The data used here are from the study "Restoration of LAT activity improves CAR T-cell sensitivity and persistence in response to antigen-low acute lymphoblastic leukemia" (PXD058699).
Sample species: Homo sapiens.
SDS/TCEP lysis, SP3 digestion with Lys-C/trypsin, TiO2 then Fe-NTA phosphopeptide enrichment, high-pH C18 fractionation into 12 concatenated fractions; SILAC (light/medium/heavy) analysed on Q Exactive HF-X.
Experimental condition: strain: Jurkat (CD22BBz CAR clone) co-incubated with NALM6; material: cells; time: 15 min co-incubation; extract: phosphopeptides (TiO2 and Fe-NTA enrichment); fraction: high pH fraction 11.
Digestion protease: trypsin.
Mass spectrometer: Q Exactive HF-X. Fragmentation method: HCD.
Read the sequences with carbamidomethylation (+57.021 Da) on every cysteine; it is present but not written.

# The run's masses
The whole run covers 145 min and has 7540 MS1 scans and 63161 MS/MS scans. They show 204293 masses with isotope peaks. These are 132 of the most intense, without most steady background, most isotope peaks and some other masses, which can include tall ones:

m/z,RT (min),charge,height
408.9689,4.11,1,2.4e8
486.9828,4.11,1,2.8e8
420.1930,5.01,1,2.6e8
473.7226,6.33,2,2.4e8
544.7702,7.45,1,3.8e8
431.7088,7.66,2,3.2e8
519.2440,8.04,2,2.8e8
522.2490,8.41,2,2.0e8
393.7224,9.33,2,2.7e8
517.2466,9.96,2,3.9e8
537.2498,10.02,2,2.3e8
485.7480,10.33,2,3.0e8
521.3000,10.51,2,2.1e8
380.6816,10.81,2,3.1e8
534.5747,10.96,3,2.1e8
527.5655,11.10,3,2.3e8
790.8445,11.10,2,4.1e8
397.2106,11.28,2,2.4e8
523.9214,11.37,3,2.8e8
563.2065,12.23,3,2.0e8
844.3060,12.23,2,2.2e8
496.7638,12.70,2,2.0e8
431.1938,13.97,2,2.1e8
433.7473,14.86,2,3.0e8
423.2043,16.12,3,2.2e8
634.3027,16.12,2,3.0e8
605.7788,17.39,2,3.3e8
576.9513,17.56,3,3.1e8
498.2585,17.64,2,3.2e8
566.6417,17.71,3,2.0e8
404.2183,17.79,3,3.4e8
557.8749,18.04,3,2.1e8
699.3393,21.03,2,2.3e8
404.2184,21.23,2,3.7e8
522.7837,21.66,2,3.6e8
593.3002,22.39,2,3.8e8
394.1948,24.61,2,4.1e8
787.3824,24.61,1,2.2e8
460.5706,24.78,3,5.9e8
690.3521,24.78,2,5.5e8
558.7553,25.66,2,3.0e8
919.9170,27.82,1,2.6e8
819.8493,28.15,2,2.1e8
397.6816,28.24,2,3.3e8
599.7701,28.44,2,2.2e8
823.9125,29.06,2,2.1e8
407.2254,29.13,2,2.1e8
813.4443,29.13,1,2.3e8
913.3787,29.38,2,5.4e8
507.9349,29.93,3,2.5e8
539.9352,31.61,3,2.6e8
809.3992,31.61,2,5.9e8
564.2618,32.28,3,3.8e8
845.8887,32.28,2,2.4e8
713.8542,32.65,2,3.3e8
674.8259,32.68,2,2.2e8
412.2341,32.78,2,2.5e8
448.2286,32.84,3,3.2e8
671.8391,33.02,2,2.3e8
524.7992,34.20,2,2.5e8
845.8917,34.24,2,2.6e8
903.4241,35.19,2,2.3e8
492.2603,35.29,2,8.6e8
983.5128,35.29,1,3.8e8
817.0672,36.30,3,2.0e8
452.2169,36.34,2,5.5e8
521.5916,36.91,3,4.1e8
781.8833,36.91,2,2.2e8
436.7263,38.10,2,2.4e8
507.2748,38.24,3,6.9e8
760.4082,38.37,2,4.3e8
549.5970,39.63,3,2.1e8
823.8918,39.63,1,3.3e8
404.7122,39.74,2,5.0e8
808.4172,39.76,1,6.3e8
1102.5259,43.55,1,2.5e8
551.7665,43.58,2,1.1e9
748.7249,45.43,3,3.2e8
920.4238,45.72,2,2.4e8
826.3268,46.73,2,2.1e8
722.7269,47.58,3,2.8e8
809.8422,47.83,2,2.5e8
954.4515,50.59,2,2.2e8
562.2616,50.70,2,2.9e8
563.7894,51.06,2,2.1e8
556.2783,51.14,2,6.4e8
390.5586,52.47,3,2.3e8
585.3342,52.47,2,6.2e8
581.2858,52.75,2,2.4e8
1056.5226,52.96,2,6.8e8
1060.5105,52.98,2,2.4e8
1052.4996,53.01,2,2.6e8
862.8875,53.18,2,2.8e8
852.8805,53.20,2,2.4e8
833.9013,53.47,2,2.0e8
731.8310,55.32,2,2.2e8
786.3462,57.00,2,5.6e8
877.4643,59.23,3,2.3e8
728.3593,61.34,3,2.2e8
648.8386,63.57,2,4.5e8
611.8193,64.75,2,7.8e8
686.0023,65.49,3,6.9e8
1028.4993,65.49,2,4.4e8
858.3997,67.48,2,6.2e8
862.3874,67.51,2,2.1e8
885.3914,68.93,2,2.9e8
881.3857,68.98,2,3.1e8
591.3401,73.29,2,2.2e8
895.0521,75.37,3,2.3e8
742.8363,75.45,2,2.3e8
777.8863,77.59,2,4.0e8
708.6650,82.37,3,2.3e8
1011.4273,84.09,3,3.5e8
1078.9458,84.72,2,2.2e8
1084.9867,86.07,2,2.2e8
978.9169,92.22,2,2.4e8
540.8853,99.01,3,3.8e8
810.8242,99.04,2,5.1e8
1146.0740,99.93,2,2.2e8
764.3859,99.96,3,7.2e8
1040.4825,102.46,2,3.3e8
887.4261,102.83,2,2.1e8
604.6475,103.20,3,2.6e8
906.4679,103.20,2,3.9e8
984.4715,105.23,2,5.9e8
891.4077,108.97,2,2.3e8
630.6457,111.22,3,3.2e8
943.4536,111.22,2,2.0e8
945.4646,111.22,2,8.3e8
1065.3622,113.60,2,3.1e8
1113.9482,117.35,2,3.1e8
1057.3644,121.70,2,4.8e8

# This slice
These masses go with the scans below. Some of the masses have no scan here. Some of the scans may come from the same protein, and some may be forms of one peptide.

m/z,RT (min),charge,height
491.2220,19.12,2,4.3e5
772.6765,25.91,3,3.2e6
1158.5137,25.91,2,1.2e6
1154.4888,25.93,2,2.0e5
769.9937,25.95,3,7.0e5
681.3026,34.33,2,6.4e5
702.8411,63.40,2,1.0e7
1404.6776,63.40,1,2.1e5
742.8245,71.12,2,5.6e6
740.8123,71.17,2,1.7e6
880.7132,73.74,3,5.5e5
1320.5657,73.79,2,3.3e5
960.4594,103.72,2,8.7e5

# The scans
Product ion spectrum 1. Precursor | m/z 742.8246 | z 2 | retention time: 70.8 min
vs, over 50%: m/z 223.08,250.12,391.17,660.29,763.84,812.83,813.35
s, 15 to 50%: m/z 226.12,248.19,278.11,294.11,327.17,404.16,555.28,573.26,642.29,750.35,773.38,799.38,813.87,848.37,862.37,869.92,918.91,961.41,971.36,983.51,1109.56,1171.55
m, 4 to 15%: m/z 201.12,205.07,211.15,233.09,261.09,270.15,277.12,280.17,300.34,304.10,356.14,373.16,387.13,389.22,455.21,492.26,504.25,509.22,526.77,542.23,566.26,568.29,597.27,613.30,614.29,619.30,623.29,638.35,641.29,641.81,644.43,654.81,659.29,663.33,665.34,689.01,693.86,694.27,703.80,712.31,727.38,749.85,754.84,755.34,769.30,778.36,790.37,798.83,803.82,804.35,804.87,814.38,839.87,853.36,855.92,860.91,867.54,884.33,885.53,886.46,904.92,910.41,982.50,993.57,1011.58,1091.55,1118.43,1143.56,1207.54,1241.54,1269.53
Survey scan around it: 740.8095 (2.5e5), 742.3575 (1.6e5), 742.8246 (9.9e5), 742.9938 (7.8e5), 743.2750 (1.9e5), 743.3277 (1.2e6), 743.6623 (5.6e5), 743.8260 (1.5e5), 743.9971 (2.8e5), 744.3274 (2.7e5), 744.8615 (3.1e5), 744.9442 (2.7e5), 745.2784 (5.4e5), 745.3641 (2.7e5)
Peak labels:
* 248.19 = y2
* 250.12 = a2
* 261.09 = b2-NH3
* 278.11 = b2
* 404.16 = b4-H3PO4
* 492.26 = y9^2+
* 526.77 = y10-H3PO4^2+
* 555.28 = y11-H3PO4^2+
* 573.26 = y5
* 614.29 = b6-H3PO4
* 660.29 = y6
* 727.38 = b7-H3PO4
* 773.38 = y7
* 886.46 = y8
* 983.51 = y9
* 1109.56 = y11-H3PO4
* 1207.54 = y11
Call: NYGS[Phospho]PLISGST[Phospho]PK[Label:2H(4)]
How sure: 75%
Competing matches: NYGS[Phospho]PLISGS[Phospho]TPK[Label:2H(4)] (confidence 20%)
Protein: Mediator of RNA polymerase II transcription subunit 1 (MED1, Q15648)

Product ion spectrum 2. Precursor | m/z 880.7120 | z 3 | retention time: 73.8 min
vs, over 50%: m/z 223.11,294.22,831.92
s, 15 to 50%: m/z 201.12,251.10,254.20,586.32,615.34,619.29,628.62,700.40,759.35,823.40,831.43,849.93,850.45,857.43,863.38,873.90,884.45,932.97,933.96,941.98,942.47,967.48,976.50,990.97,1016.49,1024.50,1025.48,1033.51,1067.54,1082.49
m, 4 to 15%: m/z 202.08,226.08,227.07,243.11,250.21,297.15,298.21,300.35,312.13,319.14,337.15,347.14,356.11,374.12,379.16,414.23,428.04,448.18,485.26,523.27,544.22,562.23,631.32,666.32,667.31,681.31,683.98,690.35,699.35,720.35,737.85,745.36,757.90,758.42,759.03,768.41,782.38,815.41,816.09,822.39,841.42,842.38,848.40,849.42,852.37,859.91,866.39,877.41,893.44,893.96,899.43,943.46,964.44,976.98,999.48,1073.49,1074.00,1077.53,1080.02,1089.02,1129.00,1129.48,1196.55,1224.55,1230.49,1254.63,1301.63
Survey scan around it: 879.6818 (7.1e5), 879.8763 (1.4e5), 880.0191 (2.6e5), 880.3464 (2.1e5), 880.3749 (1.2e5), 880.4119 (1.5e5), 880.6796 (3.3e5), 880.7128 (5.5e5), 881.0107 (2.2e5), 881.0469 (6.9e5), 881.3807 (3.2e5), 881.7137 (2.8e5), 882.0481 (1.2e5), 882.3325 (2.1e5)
Peak labels:
* 223.11 = a2
* 251.10 = b2
* 379.16 = b3
* 562.23 = b5-H3PO4
* 615.34 = y10^2+
* 631.32 = y5
* 700.40 = y12^2+
* 757.90 = y13^2+
* 815.41 = y14^2+
* 849.93 = y15-H3PO4^2+
* 857.43 = y7
* 893.44 = y16-H3PO4^2+
* 941.98 = y17-H3PO4^2+
* 990.97 = y17^2+
* 1025.48 = y18-H3PO4^2+
* 1067.54 = y9
* 1082.49 = y19-H3PO4^2+
Call: SYQNS[Phospho]PSS[Phospho]DDGIR[Label:13C(6)]PLPEYSTEK[Label:2H(4)]
How sure: 90%
Competing matches: SYQNS[Phospho]PS[Phospho]SDDGIR[Label:13C(6)]PLPEYSTEK[Label:2H(4)] (confidence 5%)
Protein: Mediator of RNA polymerase II transcription subunit 1 (MED1, Q15648)

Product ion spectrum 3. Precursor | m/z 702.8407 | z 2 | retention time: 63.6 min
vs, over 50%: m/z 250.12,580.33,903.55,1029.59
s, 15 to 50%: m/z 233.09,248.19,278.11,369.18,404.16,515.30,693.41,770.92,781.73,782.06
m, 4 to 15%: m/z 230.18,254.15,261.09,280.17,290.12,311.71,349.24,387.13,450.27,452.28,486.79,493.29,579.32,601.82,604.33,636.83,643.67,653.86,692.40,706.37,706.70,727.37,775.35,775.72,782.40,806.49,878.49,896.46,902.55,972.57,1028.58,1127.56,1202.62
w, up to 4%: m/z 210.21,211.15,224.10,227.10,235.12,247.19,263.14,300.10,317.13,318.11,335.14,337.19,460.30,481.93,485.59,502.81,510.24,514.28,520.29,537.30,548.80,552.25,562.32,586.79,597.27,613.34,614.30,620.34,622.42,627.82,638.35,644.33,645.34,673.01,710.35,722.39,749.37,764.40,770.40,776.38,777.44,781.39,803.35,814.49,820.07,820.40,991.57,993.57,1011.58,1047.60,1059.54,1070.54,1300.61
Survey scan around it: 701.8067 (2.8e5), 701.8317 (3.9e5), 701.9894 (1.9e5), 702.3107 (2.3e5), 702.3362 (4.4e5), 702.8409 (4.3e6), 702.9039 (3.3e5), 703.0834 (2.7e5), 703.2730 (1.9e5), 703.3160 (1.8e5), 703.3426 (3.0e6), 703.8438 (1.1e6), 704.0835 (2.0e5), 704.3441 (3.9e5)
Peak labels:
* 211.15 = internal-PL
* 230.18 = y2-H2O
* 248.19 = y2
* 250.12 = a2
* 261.09 = b2-NH3
* 278.11 = b2
* 317.13 = b3-H2O
* 318.11 = b3-NH3
* 335.14 = b3
* 349.24 = y3
* 404.16 = b4-H3PO4
* 452.28 = y9^2+
* 486.79 = y10-H3PO4^2+
* 493.29 = y5
* 515.30 = y11-H3PO4^2+
* 562.32 = y6-H2O
* 580.33 = y6
* 614.30 = b6-H3PO4
* 653.86 = precursor-H3PO4^2+
* 693.41 = y7
* 727.37 = b7-H3PO4
* 806.49 = y8
* 903.55 = y9
* 972.57 = y10-H3PO4
* 1029.59 = y11-H3PO4
* 1070.54 = y10
* 1127.56 = y11
Call: NYGS[Phospho]PLISGSTPK[Label:2H(4)]
How sure: 99%
Protein: Mediator of RNA polymerase II transcription subunit 1 (MED1, Q15648)

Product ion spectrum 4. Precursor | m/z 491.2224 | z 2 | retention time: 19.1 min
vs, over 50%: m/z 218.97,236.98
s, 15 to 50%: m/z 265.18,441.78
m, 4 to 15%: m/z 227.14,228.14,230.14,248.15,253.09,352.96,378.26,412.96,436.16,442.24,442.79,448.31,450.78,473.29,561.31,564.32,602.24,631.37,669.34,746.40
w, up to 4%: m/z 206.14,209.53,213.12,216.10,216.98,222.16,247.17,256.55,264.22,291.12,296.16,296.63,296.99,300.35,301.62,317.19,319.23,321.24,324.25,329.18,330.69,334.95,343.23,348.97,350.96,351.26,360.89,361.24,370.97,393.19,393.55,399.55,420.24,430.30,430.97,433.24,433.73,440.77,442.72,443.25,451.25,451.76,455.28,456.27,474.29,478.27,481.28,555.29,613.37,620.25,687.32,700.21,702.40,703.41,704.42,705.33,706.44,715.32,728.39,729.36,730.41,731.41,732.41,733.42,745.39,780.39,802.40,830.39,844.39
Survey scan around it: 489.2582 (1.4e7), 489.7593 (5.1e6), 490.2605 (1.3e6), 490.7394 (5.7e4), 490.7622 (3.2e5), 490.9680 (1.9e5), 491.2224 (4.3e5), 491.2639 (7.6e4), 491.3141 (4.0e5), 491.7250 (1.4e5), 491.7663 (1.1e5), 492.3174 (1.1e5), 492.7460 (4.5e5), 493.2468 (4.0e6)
Peak labels:
* 253.09 = b2
* 264.22 = y2
* 351.26 = y3
* 430.30 = y4-H2O
* 436.16 = b5-H3PO4
* 442.24 = precursor-H3PO4^2+
* 448.31 = y4
* 620.25 = b7-H3PO4
* 631.37 = y7-H3PO4
* 700.21 = b7-H2O
* 746.40 = y8-H3PO4
* 844.39 = y8
Call: HDGGS[Phospho]PSIK[Label:2H(4)]
How sure: 99%
Protein: Mediator of RNA polymerase II transcription subunit 1 (MED1, Q15648)

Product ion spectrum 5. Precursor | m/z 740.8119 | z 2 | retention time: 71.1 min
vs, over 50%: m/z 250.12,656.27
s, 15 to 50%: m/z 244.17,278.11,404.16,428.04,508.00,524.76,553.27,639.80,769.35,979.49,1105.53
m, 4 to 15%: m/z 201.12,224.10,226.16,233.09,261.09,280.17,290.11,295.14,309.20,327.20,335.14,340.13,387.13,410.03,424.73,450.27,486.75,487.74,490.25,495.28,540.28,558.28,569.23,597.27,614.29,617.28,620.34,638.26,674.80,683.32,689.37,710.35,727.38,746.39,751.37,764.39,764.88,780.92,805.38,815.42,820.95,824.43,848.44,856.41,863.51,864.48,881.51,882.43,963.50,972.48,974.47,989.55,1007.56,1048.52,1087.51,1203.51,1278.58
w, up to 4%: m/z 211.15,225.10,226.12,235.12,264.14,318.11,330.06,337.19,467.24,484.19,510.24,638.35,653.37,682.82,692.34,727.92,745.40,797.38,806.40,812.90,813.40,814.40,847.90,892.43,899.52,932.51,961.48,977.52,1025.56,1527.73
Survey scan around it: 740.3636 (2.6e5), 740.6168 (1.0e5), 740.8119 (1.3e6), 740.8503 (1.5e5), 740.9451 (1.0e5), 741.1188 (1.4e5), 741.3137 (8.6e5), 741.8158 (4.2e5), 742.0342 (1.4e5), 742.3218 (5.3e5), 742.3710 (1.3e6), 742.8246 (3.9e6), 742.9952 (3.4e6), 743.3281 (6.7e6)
Relative to scan 3, this peptide measures about 75.94 Da heavier. Shared peaks include that scan's b2 and b3. Moved by the same mass: that scan's y5 to 569.23, y6 to 656.27, y7 to 769.35, y8 to 882.43, y9 to 979.49.
Peak labels:
* 201.12 = internal-IS
* 211.15 = internal-PL
* 226.16 = y2-H2O
* 244.17 = y2
* 250.12 = a2
* 261.09 = b2-NH3
* 278.11 = b2
* 318.11 = b3-NH3
* 327.20 = y3-H3PO4
* 335.14 = b3
* 404.16 = b4-H3PO4
* 490.25 = y9^2+
* 524.76 = y10-H3PO4^2+
* 553.27 = y11-H3PO4^2+
* 569.23 = y5
* 614.29 = b6-H3PO4
* 638.26 = y6-H2O
* 656.27 = y6
* 727.38 = b7-H3PO4
* 769.35 = y7
* 881.51 = y9-H3PO4
* 882.43 = y8
* 961.48 = y9-H2O
* 979.49 = y9
* 1048.52 = y10-H3PO4
* 1105.53 = y11-H3PO4
* 1203.51 = y11
Call: NYGS[Phospho]PLISGST[Phospho]PK
How sure: 90%
Competing matches: NYGS[Phospho]PLISGS[Phospho]TPK (confidence 5%)
Protein: Mediator of RNA polymerase II transcription subunit 1 (MED1, Q15648)

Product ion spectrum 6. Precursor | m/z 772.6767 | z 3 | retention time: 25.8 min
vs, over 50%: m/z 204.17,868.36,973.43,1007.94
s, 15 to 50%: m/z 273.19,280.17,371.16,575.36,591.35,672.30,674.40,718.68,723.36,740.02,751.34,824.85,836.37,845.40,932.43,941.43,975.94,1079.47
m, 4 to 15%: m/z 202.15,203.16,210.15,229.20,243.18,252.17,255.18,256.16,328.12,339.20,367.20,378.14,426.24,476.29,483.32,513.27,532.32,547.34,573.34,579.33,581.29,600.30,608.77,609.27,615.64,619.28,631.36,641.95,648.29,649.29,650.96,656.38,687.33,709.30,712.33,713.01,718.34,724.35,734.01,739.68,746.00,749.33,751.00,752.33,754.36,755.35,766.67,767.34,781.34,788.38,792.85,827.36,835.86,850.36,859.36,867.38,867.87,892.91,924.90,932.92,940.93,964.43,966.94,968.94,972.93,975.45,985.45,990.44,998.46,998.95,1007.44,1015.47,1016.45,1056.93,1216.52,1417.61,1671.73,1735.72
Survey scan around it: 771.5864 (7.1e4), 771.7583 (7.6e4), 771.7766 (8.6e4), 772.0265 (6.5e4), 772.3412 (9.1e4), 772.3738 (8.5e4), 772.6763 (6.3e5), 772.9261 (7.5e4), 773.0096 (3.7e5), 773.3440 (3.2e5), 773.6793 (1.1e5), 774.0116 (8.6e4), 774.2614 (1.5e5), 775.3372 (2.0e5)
Peak labels:
* 204.17 = b2
* 273.19 = b3-H3PO4
* 339.20 = y3
* 371.16 = b3
* 378.14 = internal-S[Phospho]PI
* 426.24 = y4
* 483.32 = b5-H3PO4
* 513.27 = y5
* 581.29 = b5
* 600.30 = y6
* 608.77 = y12^2+
* 609.27 = y12^2+ isotope
* 619.28 = b13^2+
* 649.29 = y21^3+
* 687.33 = y7
* 709.30 = y15^2+
* 740.02 = precursor-H3PO4^3+
* 749.33 = y17-CH4SO^2+
* 751.34 = precursor-CH4SO^3+
* 766.67 = precursor-H2O^3+
* 781.34 = y17^2+
* 788.38 = y8
* 792.85 = y18-CH4SO^2+
* 824.85 = y18^2+
* 836.37 = y19-CH4SO^2+
* 845.40 = y9
* 850.36 = b18-NH3^2+
* 859.36 = y19-H2O^2+
* 868.36 = y19^2+
* 892.91 = y20-CH4SO^2+
* 924.90 = y20^2+
* 932.43 = y10
* 941.43 = y21-CH4SO^2+
* 964.43 = y21-H2O^2+
* 968.94 = b22-H3PO4^2+
* 973.43 = y21^2+
* 1007.94 = y22-H3PO4^2+
* 1015.47 = y11-CH4SO
* 1056.93 = y22^2+
* 1079.47 = y11
* 1216.52 = y12
* 1417.61 = y15
* 1671.73 = y19-CH4SO
* 1735.72 = y19
Call: AK[Label:2H(4)]S[Phospho]PISSGSGGSHM[Oxidation]SGTSSSSGMK[Label:2H(4)]
How sure: 99%
Protein: Mediator of RNA polymerase II transcription subunit 1 (MED1, Q15648)

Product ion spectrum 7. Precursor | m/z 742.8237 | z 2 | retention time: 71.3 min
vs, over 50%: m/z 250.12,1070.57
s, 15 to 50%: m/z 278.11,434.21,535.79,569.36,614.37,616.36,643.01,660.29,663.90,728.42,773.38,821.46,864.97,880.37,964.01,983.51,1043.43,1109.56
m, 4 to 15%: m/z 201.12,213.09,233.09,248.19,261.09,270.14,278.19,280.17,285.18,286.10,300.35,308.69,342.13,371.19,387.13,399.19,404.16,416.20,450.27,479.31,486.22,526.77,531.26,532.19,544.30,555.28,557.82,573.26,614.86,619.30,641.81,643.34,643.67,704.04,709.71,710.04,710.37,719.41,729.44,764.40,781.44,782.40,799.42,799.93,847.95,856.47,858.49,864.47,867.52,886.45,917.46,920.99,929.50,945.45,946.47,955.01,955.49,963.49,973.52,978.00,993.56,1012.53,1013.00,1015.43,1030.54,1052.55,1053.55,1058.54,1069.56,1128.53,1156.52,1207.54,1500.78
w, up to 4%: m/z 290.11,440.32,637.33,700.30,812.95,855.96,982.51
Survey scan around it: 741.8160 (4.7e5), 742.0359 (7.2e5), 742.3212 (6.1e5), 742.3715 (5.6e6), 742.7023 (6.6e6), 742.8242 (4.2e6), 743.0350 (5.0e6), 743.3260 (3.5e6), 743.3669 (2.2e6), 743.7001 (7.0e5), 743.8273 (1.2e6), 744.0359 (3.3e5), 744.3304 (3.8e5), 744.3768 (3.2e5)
Against scan 3, the neutral mass is about 79.97 Da heavier. The peaks in common include that scan's b2 and y2. Moved by the same mass: scan 3's y5 to 573.26, y6 to 660.29, y7 to 773.38, y8 to 886.45, y9 to 983.51.
Peak labels:
* 248.19 = y2
* 250.12 = a2
* 261.09 = b2-NH3
* 278.11 = b2
* 404.16 = b4-H3PO4
* 526.77 = y10-H3PO4^2+
* 555.28 = y11-H3PO4^2+
* 573.26 = y5
* 660.29 = y6
* 773.38 = y7
* 886.45 = y8
* 983.51 = y9
* 1109.56 = y11-H3PO4
* 1207.54 = y11
Call: NYGS[Phospho]PLISGST[Phospho]PK[Label:2H(4)]
How sure: 70%
Competing matches: NYGS[Phospho]PLISGS[Phospho]TPK[Label:2H(4)] (confidence 25%)
Protein: Mediator of RNA polymerase II transcription subunit 1 (MED1, Q15648)

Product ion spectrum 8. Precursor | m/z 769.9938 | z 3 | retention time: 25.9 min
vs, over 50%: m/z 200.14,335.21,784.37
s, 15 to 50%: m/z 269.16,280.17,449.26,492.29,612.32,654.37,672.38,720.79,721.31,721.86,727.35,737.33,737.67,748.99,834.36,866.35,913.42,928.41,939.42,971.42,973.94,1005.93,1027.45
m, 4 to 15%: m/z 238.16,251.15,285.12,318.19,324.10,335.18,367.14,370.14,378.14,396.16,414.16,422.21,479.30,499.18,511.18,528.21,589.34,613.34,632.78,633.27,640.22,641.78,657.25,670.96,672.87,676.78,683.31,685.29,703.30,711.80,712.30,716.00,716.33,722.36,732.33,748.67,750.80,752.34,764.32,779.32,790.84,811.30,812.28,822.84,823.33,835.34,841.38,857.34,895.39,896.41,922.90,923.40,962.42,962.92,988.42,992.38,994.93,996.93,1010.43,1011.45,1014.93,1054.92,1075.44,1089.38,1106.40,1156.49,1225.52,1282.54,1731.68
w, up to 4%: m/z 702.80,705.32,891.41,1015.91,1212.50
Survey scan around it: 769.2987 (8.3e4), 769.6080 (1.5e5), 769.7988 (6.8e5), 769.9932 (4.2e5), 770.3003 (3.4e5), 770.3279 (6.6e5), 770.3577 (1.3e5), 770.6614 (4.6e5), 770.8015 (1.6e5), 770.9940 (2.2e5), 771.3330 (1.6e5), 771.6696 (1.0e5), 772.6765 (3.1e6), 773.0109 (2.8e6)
Peak labels:
* 200.14 = b2
* 269.16 = b3-H3PO4
* 335.18 = y3
* 367.14 = b3
* 378.14 = internal-S[Phospho]PI
* 422.21 = y4
* 479.30 = b5-H3PO4
* 683.31 = y7
* 737.33 = precursor-H3PO4^3+
* 737.67 = precursor-H3PO4^3+ isotope
* 750.80 = y16^2+
* 764.32 = precursor-NH3^3+
* 779.32 = y17^2+
* 790.84 = y18-CH4SO^2+
* 822.84 = y18^2+
* 834.36 = y19-CH4SO^2+
* 841.38 = y9
* 857.34 = y19-H2O^2+
* 866.35 = y19^2+
* 895.39 = b9
* 922.90 = y20^2+
* 923.40 = y20^2+ isotope
* 928.41 = y10
* 939.42 = y21-CH4SO^2+
* 962.42 = y21-H2O^2+
* 962.92 = y21-NH3^2+
* 971.42 = y21^2+
* 1005.93 = y22-H3PO4^2+
* 1011.45 = y11-CH4SO
* 1015.91 = b22^2+
* 1054.92 = y22^2+
* 1075.44 = y11
* 1212.50 = y12
* 1731.68 = y19
Call: AKS[Phospho]PISSGSGGSHM[Oxidation]SGTSSSSGMK
How sure: 99%
Protein: Mediator of RNA polymerase II transcription subunit 1 (MED1, Q15648)

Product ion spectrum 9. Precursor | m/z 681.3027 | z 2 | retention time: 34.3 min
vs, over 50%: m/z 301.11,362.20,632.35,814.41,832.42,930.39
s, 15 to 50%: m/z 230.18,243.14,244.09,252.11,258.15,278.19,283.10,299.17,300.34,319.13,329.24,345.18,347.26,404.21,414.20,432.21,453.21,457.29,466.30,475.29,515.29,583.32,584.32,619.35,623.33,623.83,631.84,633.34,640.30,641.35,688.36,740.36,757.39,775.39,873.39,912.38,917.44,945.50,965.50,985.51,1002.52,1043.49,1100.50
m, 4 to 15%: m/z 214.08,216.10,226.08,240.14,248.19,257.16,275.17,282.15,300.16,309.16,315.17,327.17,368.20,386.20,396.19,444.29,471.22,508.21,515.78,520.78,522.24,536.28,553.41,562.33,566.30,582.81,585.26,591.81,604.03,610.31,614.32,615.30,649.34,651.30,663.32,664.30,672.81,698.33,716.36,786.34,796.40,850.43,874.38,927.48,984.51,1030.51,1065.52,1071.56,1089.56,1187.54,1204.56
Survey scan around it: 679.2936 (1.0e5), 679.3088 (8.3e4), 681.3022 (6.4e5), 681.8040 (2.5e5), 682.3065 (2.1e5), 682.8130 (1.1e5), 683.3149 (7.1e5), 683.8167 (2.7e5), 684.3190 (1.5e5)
Peak labels:
* 244.09 = b3-H2O
* 257.16 = y2-H2O
* 258.15 = y2-NH3
* 275.17 = y2
* 301.11 = b4-H2O
* 315.17 = internal-SGLG
* 319.13 = b4
* 345.18 = y3-NH3
* 362.20 = y3
* 404.21 = a5
* 414.20 = b5-H2O
* 432.21 = b5
* 471.22 = b6-H2O
* 475.29 = y4
* 522.24 = y10^2+
* 562.33 = y5
* 585.26 = y12-H2O^2+
* 619.35 = y6
* 688.36 = y7-H3PO4
* 775.39 = y8-H3PO4
* 786.34 = y7
* 832.42 = y9-H3PO4
* 912.38 = y9-H2O
* 930.39 = y9
* 945.50 = y10-H3PO4
* 1002.52 = y11-H3PO4
* 1043.49 = y10
* 1089.56 = y12-H3PO4
* 1100.50 = y11
* 1187.54 = y12
Call: SSSGLGSS[Phospho]GSLSQK
How sure: 98%
Protein: Mediator of RNA polymerase II transcription subunit 1 (MED1, Q15648)

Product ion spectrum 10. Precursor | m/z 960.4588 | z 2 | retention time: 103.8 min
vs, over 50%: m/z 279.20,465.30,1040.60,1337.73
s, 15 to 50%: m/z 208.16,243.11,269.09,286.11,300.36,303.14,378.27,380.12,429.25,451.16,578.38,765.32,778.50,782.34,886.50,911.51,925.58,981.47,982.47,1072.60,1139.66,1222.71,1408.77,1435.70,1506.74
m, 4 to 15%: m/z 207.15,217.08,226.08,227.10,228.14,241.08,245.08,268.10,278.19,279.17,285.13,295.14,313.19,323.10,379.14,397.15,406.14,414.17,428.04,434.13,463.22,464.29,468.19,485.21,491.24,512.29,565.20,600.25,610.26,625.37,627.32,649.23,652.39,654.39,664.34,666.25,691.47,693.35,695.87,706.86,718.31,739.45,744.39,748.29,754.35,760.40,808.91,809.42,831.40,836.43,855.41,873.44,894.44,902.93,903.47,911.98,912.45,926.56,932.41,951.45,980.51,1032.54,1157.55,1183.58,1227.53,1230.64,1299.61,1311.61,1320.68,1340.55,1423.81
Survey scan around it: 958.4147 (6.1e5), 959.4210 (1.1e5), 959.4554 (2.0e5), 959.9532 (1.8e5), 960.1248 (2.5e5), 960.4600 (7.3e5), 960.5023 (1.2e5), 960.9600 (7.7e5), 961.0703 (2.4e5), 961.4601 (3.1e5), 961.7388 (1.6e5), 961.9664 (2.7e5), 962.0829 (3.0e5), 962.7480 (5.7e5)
Peak labels:
* 208.16 = y2
* 228.14 = internal-VAG
* 243.11 = internal-NQ
* 268.10 = b3-H2O
* 269.09 = b3-NH3
* 279.20 = y3
* 286.11 = b3
* 378.27 = y4
* 397.15 = b4-NH3
* 414.17 = b4
* 463.22 = internal-DFSI
* 465.30 = y5
* 468.19 = b5-NH3
* 485.21 = b5
* 512.29 = y10-NH3^2+
* 578.38 = y6
* 691.47 = y7
* 778.50 = y8
* 782.34 = b8-H3PO4
* 808.91 = y15-H2O^2+
* 925.58 = y9
* 951.45 = precursor-H2O^2+
* 1040.60 = y10
* 1139.66 = y11
* 1222.71 = y12-H3PO4
* 1320.68 = y12
* 1337.73 = y13-H3PO4
* 1408.77 = y14-H3PO4
* 1435.70 = y13
* 1506.74 = y14
Call: GNNQADT[Phospho]VDFSIISVAGK[Label:2H(4)]
How sure: 99%
Protein: Mediator of RNA polymerase II transcription subunit 1 (MED1, Q15648)

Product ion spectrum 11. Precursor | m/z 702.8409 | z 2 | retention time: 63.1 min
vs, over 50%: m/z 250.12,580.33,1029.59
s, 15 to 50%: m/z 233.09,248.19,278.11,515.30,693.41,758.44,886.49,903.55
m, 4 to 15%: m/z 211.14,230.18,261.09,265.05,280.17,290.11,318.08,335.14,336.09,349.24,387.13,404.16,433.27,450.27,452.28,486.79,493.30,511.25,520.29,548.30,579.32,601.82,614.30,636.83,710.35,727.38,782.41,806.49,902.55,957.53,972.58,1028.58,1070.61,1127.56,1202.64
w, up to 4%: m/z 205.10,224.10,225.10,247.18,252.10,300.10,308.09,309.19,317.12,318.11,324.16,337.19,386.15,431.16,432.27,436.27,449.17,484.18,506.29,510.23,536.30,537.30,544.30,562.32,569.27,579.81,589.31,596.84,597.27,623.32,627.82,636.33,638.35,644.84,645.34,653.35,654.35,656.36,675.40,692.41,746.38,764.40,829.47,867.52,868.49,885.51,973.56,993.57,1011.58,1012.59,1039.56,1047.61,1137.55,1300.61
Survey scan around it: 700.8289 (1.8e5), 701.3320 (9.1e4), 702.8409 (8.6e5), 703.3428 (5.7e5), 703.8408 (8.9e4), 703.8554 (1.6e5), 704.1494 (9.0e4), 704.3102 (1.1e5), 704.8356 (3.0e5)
The same precursor as scan 3 and at about the same time. Recurring here: that scan's y3, y5, y6, y7, y8, y9, y9^2+ and y11.
Peak labels:
* 211.14 = internal-PL
* 230.18 = y2-H2O
* 248.19 = y2
* 250.12 = a2
* 261.09 = b2-NH3
* 278.11 = b2
* 317.12 = b3-H2O
* 318.11 = b3-NH3
* 335.14 = b3
* 349.24 = y3
* 404.16 = b4-H3PO4
* 436.27 = y4
* 452.28 = y9^2+
* 486.79 = y10-H3PO4^2+
* 493.30 = y5
* 515.30 = y11-H3PO4^2+
* 562.32 = y6-H2O
* 580.33 = y6
* 596.84 = y12-H3PO4^2+
* 614.30 = b6-H3PO4
* 675.40 = y7-H2O
* 693.41 = y7
* 727.38 = b7-H3PO4
* 806.49 = y8
* 903.55 = y9
* 972.58 = y10-H3PO4
* 1029.59 = y11-H3PO4
* 1127.56 = y11
Call: NYGS[Phospho]PLISGSTPK[Label:2H(4)]
How sure: 99%
Protein: Mediator of RNA polymerase II transcription subunit 1 (MED1, Q15648)

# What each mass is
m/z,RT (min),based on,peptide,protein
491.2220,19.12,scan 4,HDGGS[Phospho]PSIK[Label:2H(4)],MED1
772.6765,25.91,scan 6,AK[Label:2H(4)]S[Phospho]PISSGSGGSHM[Oxidation]SGTSSSSGMK[Label:2H(4)],MED1
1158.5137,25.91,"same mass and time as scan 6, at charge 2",AK[Label:2H(4)]S[Phospho]PISSGSGGSHM[Oxidation]SGTSSSSGMK[Label:2H(4)],MED1
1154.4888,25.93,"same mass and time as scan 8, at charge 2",AKS[Phospho]PISSGSGGSHM[Oxidation]SGTSSSSGMK,MED1
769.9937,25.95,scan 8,AKS[Phospho]PISSGSGGSHM[Oxidation]SGTSSSSGMK,MED1
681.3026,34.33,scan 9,SSSGLGSS[Phospho]GSLSQK,MED1
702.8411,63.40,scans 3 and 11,NYGS[Phospho]PLISGSTPK[Label:2H(4)],MED1
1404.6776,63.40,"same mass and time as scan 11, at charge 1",NYGS[Phospho]PLISGSTPK[Label:2H(4)],MED1
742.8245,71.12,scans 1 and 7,NYGS[Phospho]PLISGST[Phospho]PK[Label:2H(4)] (site uncertain),MED1
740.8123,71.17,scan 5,NYGS[Phospho]PLISGST[Phospho]PK (site uncertain),MED1
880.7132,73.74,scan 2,SYQNS[Phospho]PSS[Phospho]DDGIR[Label:13C(6)]PLPEYSTEK[Label:2H(4)] (site uncertain),MED1
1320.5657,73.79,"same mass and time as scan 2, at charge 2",SYQNS[Phospho]PSS[Phospho]DDGIR[Label:13C(6)]PLPEYSTEK[Label:2H(4)] (site uncertain),MED1
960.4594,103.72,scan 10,GNNQADT[Phospho]VDFSIISVAGK[Label:2H(4)],MED1

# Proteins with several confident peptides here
- Scans 1, 2, 3, 4, 5, 6, 7, 8, 9, 10 and 11: 6 peptides of Mediator of RNA polymerase II transcription subunit 1 (MED1, Q15648). These scans cover residues 922-939, 1221-1258, 1397-1405, 1430-1442 and 1475-1496 of its 1581 residues.